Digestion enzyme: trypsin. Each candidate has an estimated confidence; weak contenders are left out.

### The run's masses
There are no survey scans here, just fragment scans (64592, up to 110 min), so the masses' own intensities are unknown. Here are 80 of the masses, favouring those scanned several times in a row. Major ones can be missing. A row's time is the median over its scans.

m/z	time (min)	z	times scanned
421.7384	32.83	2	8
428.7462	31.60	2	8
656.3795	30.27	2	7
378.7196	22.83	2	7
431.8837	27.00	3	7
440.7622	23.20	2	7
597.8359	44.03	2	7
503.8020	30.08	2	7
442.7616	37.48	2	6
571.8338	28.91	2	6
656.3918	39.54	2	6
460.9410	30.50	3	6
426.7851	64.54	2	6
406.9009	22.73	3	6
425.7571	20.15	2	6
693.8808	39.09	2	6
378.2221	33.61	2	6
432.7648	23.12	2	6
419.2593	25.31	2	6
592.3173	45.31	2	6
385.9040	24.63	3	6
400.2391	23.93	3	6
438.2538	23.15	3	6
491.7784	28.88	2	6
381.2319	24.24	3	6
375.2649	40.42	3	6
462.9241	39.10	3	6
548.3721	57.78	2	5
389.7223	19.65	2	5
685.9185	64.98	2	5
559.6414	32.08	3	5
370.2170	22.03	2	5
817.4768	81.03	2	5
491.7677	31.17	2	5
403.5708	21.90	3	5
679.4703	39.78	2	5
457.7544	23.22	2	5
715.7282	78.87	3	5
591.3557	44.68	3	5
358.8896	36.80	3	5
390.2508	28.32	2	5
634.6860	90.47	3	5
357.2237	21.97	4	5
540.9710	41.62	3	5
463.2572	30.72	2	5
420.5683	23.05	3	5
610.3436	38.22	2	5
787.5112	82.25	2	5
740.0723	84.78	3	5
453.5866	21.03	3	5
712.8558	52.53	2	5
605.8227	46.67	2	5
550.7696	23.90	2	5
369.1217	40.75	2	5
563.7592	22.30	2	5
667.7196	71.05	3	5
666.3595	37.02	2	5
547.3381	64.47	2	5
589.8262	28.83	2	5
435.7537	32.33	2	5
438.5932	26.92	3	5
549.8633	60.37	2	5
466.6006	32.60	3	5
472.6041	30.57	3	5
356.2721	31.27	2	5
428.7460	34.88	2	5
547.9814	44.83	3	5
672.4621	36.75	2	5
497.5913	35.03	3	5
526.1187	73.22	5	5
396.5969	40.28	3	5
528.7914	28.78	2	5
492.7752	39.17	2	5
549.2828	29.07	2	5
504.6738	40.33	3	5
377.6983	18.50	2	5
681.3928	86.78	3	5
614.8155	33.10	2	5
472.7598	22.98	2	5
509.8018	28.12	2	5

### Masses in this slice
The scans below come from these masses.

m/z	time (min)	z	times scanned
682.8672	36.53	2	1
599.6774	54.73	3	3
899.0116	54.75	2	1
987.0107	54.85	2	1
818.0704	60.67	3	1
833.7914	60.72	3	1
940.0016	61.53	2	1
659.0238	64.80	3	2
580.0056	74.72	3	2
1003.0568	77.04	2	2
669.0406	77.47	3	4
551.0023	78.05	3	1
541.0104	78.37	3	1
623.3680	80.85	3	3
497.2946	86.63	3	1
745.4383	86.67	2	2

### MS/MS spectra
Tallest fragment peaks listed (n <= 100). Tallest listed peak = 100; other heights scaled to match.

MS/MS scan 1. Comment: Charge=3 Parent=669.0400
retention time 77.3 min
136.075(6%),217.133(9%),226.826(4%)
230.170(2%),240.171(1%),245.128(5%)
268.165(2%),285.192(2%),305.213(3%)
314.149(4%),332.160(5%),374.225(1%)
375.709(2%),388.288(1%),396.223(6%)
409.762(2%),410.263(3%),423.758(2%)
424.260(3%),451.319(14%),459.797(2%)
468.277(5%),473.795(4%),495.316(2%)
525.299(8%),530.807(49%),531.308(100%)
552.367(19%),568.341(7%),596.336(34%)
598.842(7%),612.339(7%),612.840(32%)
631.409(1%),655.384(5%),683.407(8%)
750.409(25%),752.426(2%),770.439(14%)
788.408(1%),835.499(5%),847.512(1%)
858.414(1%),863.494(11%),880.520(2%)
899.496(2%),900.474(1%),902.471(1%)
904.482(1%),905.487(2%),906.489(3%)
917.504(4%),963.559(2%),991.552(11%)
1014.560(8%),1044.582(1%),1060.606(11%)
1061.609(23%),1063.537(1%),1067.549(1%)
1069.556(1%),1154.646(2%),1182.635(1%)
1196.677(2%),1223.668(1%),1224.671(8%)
Fragment annotation: 451.319 [y1] | 552.367 [y2] | 683.407 [y3] | 770.439 [y4] | 917.504 [y5] | 1014.560 [y6] | 468.277 [b1] | 525.299 [b2] | 596.336 [b3] | 750.409 [b5] | 863.494 [b6] | 991.552 [b7] | 752.426 [y4-H2O] | 899.496 [y5-H2O] | 900.474 [y5-NH3] | 568.341 [a3] | 835.499 [a6] | 963.559 [a7] | 268.165 [PGL internal] | 314.149 [PFS-H2O internal] | 332.160 [PFS internal] | 396.223 [PGLQ internal] | 136.075 [immonium Y] | 305.213 [tag ion]
Proposed sequence: [TMTpro]-YGAPGLQPFSMTK[TMTpro] [0.99]

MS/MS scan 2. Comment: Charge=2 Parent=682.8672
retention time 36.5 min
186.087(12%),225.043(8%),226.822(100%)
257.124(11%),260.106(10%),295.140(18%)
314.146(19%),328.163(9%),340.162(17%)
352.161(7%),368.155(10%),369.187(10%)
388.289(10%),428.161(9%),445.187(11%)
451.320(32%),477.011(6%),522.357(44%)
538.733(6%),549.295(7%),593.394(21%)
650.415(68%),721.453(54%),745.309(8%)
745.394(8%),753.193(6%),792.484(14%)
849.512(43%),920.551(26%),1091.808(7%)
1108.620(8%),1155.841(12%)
Fragment annotation: 451.320 [y1] | 522.357 [y2] | 593.394 [y3] | 650.415 [y4] | 721.453 [y5] | 792.484 [y6] | 849.512 [y7] | 920.551 [y8] | 1108.620 [y10] | 186.087 [b2] | 257.124 [b3] | 314.146 [b4] | 445.187 [b5] | 428.161 [b5-NH3] | 260.106 [AGM internal]
Proposed sequence: NAAGMAGAAGAAK[TMTpro] [0.99]

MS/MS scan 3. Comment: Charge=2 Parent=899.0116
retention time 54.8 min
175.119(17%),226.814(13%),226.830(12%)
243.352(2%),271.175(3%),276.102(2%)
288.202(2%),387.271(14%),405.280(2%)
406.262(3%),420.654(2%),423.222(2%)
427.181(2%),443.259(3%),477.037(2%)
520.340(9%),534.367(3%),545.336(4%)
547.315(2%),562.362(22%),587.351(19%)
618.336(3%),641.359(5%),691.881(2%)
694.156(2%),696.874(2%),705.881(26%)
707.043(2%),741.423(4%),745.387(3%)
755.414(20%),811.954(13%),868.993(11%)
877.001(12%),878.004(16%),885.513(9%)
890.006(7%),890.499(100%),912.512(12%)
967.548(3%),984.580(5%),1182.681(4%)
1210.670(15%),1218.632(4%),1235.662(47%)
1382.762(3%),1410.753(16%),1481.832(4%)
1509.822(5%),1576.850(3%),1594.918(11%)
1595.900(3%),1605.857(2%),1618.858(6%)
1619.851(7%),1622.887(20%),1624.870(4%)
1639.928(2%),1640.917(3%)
Fragment annotation: 175.119 [y1] | 288.202 [y2] | 387.271 [y3] | 587.351 [y5] | 912.512 [y8] | 1235.662 [y11] | 618.336 [y11++] | 406.262 [b1] | 562.362 [b2] | 885.513 [b5] | 984.580 [b6] | 1210.670 [b8] | 641.359 [b9++] | 1410.753 [b10] | 705.881 [b10++] | 1509.822 [b11] | 755.414 [b11++] | 811.954 [b12++] | 271.175 [y2-NH3] | 1218.632 [y11-NH3] | 545.336 [b2-NH3] | 967.548 [b6-NH3] | 696.874 [b10-H2O++] | 534.367 [a2] | 1182.681 [a8] | 1382.762 [a10] | 1481.832 [a11] | 890.006 [parent-H2O++] | 890.499 [parent-NH3++] | 423.222 [PPEV internal] | 427.181 [PEAE internal]
Proposed sequence: [TMTpro]-TRPPEVPEAEVLR [0.99]

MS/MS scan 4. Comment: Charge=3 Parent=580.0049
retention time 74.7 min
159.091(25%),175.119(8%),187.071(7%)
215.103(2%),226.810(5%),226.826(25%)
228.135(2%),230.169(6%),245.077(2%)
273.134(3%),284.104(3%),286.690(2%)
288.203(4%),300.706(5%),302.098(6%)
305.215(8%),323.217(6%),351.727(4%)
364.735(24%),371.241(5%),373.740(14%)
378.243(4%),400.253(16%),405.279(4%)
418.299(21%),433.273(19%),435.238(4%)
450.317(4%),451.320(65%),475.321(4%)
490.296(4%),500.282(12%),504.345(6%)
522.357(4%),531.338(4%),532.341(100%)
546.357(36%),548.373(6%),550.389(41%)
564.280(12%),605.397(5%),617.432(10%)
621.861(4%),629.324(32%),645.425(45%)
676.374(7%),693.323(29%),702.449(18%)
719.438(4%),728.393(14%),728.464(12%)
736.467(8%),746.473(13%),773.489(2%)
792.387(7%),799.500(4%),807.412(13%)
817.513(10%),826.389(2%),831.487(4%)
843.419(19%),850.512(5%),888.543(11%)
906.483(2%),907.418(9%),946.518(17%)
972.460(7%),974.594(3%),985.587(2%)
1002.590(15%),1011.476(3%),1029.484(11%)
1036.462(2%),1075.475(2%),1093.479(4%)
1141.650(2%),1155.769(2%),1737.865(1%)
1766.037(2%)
Fragment annotation: 451.320 [y1] | 548.373 [y2] | 605.397 [y3] | 719.438 [y4] | 433.273 [b1] | 490.296 [b2] | 676.374 [b3] | 807.412 [b4] | 906.483 [b5] | 405.279 [a1] | 159.091 [immonium W] | 305.215 [tag ion]
Proposed sequence: [TMTpro]-QGWMVLNGPK[TMTpro] [0.99]
Probable second peptide in the scan: [TMTpro]-QLVTAANWVK[TMTpro], 3+, precursor 580.02. Ions: 546.357 [b2] | 550.389 [y2] | 645.425 [b3] | 736.467 [y3] | 746.473 [b4] | 817.513 [b5] | 850.512 [y4] | 888.543 [b6] | 1002.590 [b7]

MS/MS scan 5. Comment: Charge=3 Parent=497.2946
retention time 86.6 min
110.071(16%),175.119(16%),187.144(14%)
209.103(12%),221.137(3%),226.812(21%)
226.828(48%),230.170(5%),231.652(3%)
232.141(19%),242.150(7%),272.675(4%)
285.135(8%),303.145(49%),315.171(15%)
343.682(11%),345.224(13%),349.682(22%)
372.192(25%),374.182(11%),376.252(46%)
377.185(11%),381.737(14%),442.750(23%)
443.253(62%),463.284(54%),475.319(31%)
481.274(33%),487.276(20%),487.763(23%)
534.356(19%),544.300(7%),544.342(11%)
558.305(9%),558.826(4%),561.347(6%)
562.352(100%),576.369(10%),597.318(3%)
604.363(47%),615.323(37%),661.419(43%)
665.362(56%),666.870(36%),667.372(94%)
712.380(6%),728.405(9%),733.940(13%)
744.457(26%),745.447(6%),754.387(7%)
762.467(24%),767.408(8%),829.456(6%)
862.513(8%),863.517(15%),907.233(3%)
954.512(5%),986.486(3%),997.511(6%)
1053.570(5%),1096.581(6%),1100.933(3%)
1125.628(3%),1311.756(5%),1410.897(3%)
Fragment annotation: 303.145 [y2] | 374.182 [y3] | 558.305 [y5] | 615.323 [y6] | 728.405 [y7] | 829.456 [y8] | 376.252 [b1] | 463.284 [b2] | 562.352 [b3] | 661.419 [b4] | 762.467 [b5] | 285.135 [y2-H2O] | 544.342 [b3-H2O] | 744.457 [b5-H2O] | 534.356 [a3] | 242.150 [LGA internal] | 110.071 [immonium H]
Proposed sequence: [TMTpro]-ASVVTLGALAHF [0.99]

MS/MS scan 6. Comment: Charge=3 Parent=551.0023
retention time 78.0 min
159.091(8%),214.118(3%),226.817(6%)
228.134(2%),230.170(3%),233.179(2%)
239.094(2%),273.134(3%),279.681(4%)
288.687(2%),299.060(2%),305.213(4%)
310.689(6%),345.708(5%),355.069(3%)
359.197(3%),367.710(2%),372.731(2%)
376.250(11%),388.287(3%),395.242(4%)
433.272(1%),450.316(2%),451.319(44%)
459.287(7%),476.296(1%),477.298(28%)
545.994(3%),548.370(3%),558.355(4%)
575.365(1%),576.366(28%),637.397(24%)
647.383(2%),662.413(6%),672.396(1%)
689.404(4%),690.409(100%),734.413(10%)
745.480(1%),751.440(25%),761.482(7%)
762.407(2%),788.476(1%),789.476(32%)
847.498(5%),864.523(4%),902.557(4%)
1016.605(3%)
Fragment annotation: nothing assigned
Proposed sequence: no reliable match
Part of the spectrum fits: [TMTpro]-ATVNVLNWK[TMTpro], 3+, precursor 551.67. Ions: 451.319 [y1] | 477.298 [b2] | 576.366 [b3] | 637.397 [y2] | 690.409 [b4] | 751.440 [y3] | 789.476 [b5] | 864.523 [y4] | 902.557 [b6] | 1016.605 [b7]

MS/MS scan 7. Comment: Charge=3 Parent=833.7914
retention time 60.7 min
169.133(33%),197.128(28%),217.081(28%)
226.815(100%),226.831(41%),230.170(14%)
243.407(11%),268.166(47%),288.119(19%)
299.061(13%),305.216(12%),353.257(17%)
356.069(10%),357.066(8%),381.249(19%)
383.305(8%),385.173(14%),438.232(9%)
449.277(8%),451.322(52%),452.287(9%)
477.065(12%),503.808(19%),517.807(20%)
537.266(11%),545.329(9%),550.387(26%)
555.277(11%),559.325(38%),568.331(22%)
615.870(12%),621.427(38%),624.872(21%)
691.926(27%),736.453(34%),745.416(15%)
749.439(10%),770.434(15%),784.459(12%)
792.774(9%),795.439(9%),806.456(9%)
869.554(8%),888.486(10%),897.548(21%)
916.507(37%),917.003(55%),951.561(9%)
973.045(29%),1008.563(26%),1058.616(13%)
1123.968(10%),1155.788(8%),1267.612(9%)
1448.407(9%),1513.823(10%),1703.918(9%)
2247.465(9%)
Fragment annotation: 451.322 [y1] | 550.387 [y2] | 621.427 [y3] | 736.453 [y4] | 691.926 [y7++] | 749.439 [y8++] | 806.456 [y9++] | 916.507 [y11++] | 973.045 [y12++] | 1008.563 [y13++] | 217.081 [b2] | 288.119 [b3] | 385.173 [b4] | 555.277 [b6] | 537.266 [b6-H2O] | 268.166 [APV internal] | 381.249 [PVAL internal] | 305.216 [tag ion] | 917.003 [y11++ isotope]
Proposed sequence: TDAPVALYGNDK[TMTpro]DVDAVK[TMTpro] [0.99]

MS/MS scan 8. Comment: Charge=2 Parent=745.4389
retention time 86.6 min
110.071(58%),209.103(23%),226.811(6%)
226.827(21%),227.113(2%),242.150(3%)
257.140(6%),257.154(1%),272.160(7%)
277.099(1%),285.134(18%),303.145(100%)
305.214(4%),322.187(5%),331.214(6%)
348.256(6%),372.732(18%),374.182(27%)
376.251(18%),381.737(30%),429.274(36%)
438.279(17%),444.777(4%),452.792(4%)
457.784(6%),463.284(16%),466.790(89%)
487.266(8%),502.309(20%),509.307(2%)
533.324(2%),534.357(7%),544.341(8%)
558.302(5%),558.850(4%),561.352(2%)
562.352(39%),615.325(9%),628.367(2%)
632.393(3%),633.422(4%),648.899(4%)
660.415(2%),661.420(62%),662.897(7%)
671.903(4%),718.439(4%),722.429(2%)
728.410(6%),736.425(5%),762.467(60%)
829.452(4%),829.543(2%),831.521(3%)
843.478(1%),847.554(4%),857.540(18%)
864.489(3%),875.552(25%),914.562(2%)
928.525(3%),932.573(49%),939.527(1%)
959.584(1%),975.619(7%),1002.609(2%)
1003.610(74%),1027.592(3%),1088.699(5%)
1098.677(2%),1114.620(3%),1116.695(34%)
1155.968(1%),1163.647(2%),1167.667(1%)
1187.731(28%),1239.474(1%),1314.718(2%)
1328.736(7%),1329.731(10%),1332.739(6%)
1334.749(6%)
The same neutral mass as scan 5, at another charge and at about the same time. Shared peaks include scan 5's b4, b5, y2, y3, y5, y6, y7 and y8.
Fragment annotation: 303.145 [y2] | 374.182 [y3] | 487.266 [y4] | 558.302 [y5] | 615.325 [y6] | 728.410 [y7] | 829.452 [y8] | 928.525 [y9] | 1027.592 [y10] | 1114.620 [y11] | 376.251 [b1] | 463.284 [b2] | 562.352 [b3] | 661.420 [b4] | 762.467 [b5] | 875.552 [b6] | 932.573 [b7] | 1003.610 [b8] | 1116.695 [b9] | 1187.731 [b10] | 662.897 [b11++] | 285.134 [y2-H2O] | 544.341 [b3-H2O] | 857.540 [b6-H2O] | 914.562 [b7-H2O] | 1098.677 [b9-H2O] | 348.256 [a1] | 534.357 [a3] | 633.422 [a4] | 847.554 [a6] | 975.619 [a8] | 1088.699 [a9] | 209.103 [AH internal] | 242.150 [LGA internal] | 272.160 [TLG internal] | 322.187 [LAH internal] | 110.071 [immonium H] | 305.214 [tag ion]
Proposed sequence: [TMTpro]-ASVVTLGALAHF [0.99]

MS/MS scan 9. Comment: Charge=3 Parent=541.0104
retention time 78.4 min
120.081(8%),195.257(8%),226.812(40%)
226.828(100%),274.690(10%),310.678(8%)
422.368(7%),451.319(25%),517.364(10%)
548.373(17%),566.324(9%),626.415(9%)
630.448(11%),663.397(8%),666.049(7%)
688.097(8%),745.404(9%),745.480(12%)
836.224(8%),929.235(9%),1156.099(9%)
Fragment annotation: 451.319 [y1] | 548.373 [y2] | 274.690 [y2++] | 663.397 [y3] | 517.364 [b2] | 630.448 [b3]
Proposed sequence: [TMTpro]-VLLSLQDPK[TMTpro] [0.99]

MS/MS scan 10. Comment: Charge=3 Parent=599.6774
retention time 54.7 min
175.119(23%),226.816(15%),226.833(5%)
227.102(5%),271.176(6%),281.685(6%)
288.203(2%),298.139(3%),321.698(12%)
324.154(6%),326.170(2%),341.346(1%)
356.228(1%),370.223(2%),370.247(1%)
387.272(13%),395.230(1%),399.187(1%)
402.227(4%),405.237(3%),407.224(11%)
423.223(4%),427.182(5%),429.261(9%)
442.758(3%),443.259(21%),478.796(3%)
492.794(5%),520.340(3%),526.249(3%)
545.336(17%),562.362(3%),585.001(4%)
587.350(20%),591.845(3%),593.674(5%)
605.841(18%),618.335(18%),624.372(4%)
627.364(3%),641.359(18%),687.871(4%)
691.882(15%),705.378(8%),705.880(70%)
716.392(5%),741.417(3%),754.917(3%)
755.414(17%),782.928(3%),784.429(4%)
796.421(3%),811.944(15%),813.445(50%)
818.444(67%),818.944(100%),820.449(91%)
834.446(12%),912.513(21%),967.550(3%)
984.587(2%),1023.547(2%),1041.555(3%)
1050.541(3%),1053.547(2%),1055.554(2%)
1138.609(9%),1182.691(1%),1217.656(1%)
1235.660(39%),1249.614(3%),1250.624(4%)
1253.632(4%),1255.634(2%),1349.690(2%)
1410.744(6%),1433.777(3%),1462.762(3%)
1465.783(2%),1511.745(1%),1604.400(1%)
Same neutral mass as scan 3, in a different charge state and at about the same time. Recurring here: scan 3's b11++, y1, y2, y3, y5, y8, y11 and y11++.
Fragment annotation: 175.119 [y1] | 288.203 [y2] | 387.272 [y3] | 587.350 [y5] | 716.392 [y6] | 813.445 [y7] | 407.224 [y7++] | 912.513 [y8] | 1041.555 [y9] | 1138.609 [y10] | 1235.660 [y11] | 618.335 [y11++] | 562.362 [b2] | 281.685 [b2++] | 443.259 [b5++] | 984.587 [b6] | 492.794 [b6++] | 605.841 [b8++] | 641.359 [b9++] | 1410.744 [b10] | 705.880 [b10++] | 755.414 [b11++] | 271.176 [y2-NH3] | 370.247 [y3-NH3] | 796.421 [y7-NH3] | 1023.547 [y9-H2O] | 1217.656 [y11-H2O] | 687.871 [y12-NH3++] | 545.336 [b2-NH3] | 321.698 [b3-NH3++] | 370.223 [b4-NH3++] | 967.550 [b6-NH3] | 593.674 [parent-H2O+++] | 227.102 [PE internal] | 298.139 [PEA internal] | 324.154 [PPE internal] | 326.170 [PEV internal] | 423.223 [PPEV internal] | 427.182 [PEAE internal] | 526.249 [PEAEV internal]
Proposed sequence: [TMTpro]-TRPPEVPEAEVLR [0.99]

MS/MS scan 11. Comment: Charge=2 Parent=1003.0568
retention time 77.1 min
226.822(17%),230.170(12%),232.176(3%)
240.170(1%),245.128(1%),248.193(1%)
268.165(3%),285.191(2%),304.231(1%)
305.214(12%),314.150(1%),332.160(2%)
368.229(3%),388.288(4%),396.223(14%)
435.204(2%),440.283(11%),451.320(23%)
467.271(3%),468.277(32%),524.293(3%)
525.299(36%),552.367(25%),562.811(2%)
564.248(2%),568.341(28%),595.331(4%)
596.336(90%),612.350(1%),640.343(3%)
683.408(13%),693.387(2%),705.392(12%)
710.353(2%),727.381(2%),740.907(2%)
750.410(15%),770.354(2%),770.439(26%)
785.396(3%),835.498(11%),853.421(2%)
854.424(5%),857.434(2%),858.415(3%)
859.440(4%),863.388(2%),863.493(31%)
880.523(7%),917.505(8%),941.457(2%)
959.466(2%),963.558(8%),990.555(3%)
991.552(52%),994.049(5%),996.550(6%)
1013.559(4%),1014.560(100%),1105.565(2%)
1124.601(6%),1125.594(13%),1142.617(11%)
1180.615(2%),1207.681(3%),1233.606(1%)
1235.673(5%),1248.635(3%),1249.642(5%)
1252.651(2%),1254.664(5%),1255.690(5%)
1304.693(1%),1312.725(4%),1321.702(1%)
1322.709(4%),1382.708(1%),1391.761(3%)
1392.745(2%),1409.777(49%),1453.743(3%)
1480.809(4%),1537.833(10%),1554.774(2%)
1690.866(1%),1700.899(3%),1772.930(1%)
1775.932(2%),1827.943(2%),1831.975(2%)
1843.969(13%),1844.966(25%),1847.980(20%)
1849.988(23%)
The same neutral mass as scan 1, in a different charge state and at about the same time. Shared peaks include scan 1's b6, b7, y1, y2, y3, y4, y5 and y6.
Fragment annotation: 451.320 [y1] | 552.367 [y2] | 683.408 [y3] | 770.439 [y4] | 917.505 [y5] | 1014.560 [y6] | 1142.617 [y7] | 1312.725 [y9] | 1409.777 [y10] | 705.392 [y10++] | 1480.809 [y11] | 740.907 [y11++] | 1537.833 [y12] | 468.277 [b1] | 525.299 [b2] | 596.336 [b3] | 693.387 [b4] | 750.410 [b5] | 863.493 [b6] | 991.552 [b7] | 1235.673 [b9] | 1322.709 [b10] | 1453.743 [b11] | 996.550 [y6-H2O] | 1124.601 [y7-H2O] | 1125.594 [y7-NH3] | 562.811 [y7-H2O++] | 1391.761 [y10-H2O] | 1392.745 [y10-NH3] | 1304.693 [b10-H2O] | 440.283 [a1] | 568.341 [a3] | 835.498 [a6] | 963.558 [a7] | 1207.681 [a9] | 994.049 [parent-H2O++] | 245.128 [PF internal] | 268.165 [PGL internal] | 314.150 [PFS-H2O internal] | 332.160 [PFS internal] | 396.223 [PGLQ internal] | 564.248 [PFSMT internal] | 640.343 [PGLQPF internal] | 305.214 [tag ion]
Proposed sequence: [TMTpro]-YGAPGLQPFSMTK[TMTpro] [0.99]

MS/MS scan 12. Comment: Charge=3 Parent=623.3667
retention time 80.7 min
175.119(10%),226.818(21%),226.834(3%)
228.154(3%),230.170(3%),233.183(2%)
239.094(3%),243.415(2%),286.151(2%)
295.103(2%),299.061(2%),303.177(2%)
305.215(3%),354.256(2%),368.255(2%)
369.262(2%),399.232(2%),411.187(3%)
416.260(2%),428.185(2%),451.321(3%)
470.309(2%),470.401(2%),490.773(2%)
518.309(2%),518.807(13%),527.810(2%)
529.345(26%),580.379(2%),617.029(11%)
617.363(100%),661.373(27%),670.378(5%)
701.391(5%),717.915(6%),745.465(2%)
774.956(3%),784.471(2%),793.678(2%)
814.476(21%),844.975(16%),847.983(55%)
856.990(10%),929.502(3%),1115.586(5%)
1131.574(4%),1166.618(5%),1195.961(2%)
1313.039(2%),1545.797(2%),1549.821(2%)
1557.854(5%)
Fragment annotation: 175.119 [y1] | 303.177 [y3] | 416.260 [y4] | 529.345 [y5] | 701.391 [y7] | 814.476 [y8] | 929.502 [y9] | 1131.574 [y10] | 369.262 [b1++] | 527.810 [b3++] | 670.378 [b6++] | 286.151 [y3-NH3] | 399.232 [y4-NH3] | 518.807 [b3-H2O++] | 661.373 [b6-H2O++] | 717.915 [b7-H2O++] | 617.363 [parent-H2O+++] | 305.215 [tag ion]
Proposed sequence: [TMTpro]-K[TMTpro]W[Oxidation]DLGDIIGAR [0.90]

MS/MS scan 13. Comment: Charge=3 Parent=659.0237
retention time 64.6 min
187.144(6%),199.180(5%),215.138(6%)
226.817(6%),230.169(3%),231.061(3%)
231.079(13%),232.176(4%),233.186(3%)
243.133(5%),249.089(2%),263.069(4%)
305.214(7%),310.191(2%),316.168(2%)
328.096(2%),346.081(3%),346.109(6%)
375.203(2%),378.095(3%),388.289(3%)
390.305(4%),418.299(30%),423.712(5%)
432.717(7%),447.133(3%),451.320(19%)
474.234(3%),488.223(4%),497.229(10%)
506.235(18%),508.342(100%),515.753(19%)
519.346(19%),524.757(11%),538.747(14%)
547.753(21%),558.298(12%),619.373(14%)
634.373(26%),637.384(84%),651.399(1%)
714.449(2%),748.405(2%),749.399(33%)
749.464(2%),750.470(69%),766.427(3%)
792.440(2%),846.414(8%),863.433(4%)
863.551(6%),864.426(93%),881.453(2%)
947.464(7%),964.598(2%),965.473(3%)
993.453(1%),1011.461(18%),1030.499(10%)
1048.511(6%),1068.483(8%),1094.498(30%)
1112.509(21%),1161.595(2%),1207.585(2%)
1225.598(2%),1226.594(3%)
Fragment annotation: 451.320 [y1] | 508.342 [y2] | 637.384 [y3] | 750.470 [y4] | 863.551 [y5] | 964.598 [y6] | 418.299 [b1] | 519.346 [b2] | 634.373 [b3] | 749.399 [b4] | 864.426 [b5] | 1011.461 [b6] | 1112.509 [b7] | 1225.598 [b8] | 619.373 [y3-H2O] | 310.191 [y3-H2O++] | 846.414 [b5-H2O] | 947.464 [b6-CH4SO] | 993.453 [b6-H2O] | 1048.511 [b7-CH4SO] | 1094.498 [b7-H2O] | 1161.595 [b8-CH4SO] | 1207.585 [b8-H2O] | 390.305 [a1] | 187.144 [TI-CO internal] | 215.138 [TI internal] | 231.061 [DD internal] | 231.079 [M[Oxidation]T-H2O internal] | 243.133 [IE internal] | 249.089 [M[Oxidation]T internal] | 263.069 [DM[Oxidation] internal] | 378.095 [DDM[Oxidation] internal] | 447.133 [TDDD internal] | 305.214 [tag ion] | 1226.594 [b8 isotope]
Proposed sequence: [TMTpro]-LTDDDM[Oxidation]TIIEGK[TMTpro] [0.99]

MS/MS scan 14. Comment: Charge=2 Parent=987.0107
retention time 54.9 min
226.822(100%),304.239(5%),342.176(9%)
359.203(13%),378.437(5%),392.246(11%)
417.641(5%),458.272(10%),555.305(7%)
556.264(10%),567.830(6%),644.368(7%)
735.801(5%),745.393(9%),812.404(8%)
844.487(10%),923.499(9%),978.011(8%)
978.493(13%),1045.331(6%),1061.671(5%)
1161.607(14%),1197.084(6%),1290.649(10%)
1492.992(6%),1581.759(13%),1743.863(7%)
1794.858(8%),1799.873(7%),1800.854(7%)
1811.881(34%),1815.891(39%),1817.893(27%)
Fragment annotation: 359.203 [y3] | 458.272 [y4] | 644.368 [y6] | 844.487 [y8] | 1161.607 [y11] | 1290.649 [y12] | 1581.759 [y14] | 392.246 [b1] | 555.305 [b2] | 812.404 [b4] | 342.176 [y3-NH3] | 978.011 [parent-H2O++] | 978.493 [parent-NH3++]
Proposed sequence: [TMTpro]-SYQESTESISVVPSR [0.99]

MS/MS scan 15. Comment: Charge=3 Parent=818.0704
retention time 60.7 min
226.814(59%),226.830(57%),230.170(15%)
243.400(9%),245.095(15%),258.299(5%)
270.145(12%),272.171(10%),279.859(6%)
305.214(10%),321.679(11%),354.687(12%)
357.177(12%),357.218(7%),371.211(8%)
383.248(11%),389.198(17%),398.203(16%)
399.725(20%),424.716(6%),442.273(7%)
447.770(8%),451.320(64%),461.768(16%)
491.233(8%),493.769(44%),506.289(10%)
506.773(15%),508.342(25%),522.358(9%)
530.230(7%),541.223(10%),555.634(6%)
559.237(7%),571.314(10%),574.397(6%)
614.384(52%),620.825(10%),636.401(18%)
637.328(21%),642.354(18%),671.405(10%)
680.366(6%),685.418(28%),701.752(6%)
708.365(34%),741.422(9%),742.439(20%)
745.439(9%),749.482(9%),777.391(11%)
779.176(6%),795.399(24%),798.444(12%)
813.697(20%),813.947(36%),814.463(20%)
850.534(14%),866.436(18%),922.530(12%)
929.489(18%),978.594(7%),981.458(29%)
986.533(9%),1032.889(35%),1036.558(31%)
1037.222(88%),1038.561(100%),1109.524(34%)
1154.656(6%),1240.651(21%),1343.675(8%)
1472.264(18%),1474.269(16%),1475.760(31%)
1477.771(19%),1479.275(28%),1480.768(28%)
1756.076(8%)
Fragment annotation: 451.320 [y1] | 614.384 [y2] | 685.418 [y3] | 814.463 [y4] | 929.489 [y5] | 1343.675 [y9] | 506.289 [b2] | 637.328 [b3] | 708.365 [b4] | 795.399 [b5] | 866.436 [b6] | 981.458 [b7] | 1109.524 [b8] | 777.391 [b5-H2O] | 680.366 [a4] | 530.230 [PSVMD internal] | 305.214 [tag ion]
Proposed sequence: [TMTpro]-SNMASADQPSVMDEAYK[TMTpro] [0.99]
Probable second peptide in the scan: [TMTpro]-HEAVGVDLDPEPM[Oxidation]AYGK[TMTpro], 3+, precursor 818.09. Ions: 508.342 [y2] | 571.314 [b2] | 642.354 [b3] | 671.405 [y3] | 741.422 [b4] | 742.439 [y4] | 798.444 [b5] | 986.533 [y6] | 1240.651 [b9]

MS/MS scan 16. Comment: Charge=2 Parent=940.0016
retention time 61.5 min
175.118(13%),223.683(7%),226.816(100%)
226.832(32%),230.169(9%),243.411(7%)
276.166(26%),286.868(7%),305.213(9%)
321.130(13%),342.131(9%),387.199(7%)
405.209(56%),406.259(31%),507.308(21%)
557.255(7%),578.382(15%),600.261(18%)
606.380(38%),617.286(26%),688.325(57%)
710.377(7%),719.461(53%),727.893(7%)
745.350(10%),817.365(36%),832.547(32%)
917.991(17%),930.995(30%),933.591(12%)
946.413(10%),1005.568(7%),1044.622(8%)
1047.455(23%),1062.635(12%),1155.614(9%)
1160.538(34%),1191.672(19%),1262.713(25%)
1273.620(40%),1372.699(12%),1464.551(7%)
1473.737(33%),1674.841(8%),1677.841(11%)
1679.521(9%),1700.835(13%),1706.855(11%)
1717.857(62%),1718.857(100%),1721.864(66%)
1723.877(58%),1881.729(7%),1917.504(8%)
Fragment annotation: 175.118 [y1] | 276.166 [y2] | 405.209 [y3] | 617.286 [y5] | 688.325 [y6] | 817.365 [y7] | 946.413 [y8] | 1047.455 [y9] | 1160.538 [y10] | 1273.620 [y11] | 1372.699 [y12] | 1473.737 [y13] | 406.259 [b1] | 507.308 [b2] | 606.380 [b3] | 719.461 [b4] | 832.547 [b5] | 933.591 [b6] | 1062.635 [b7] | 1191.672 [b8] | 1262.713 [b9] | 387.199 [y3-H2O] | 600.261 [y5-NH3] | 1044.622 [b7-H2O] | 578.382 [a3] | 930.995 [parent-H2O++] | 342.131 [PDE internal] | 305.213 [tag ion]
Proposed sequence: [TMTpro]-TTVLLTEEAPDETR [0.99]

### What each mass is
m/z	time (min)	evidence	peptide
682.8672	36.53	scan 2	NAAGMAGAAGAAK[TMTpro]
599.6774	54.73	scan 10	[TMTpro]-TRPPEVPEAEVLR
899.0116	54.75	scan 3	[TMTpro]-TRPPEVPEAEVLR
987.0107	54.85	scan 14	[TMTpro]-SYQESTESISVVPSR
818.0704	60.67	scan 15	[TMTpro]-SNMASADQPSVMDEAYK[TMTpro]
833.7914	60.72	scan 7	TDAPVALYGNDK[TMTpro]DVDAVK[TMTpro]
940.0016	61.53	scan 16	[TMTpro]-TTVLLTEEAPDETR
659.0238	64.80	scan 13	[TMTpro]-LTDDDM[Oxidation]TIIEGK[TMTpro]
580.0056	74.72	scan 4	[TMTpro]-QGWMVLNGPK[TMTpro]
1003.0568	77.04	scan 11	[TMTpro]-YGAPGLQPFSMTK[TMTpro]
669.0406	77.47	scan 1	[TMTpro]-YGAPGLQPFSMTK[TMTpro]
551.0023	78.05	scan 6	not assigned
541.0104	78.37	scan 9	[TMTpro]-VLLSLQDPK[TMTpro]
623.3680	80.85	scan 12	[TMTpro]-K[TMTpro]W[Oxidation]DLGDIIGAR
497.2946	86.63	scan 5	[TMTpro]-ASVVTLGALAHF
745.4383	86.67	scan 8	[TMTpro]-ASVVTLGALAHF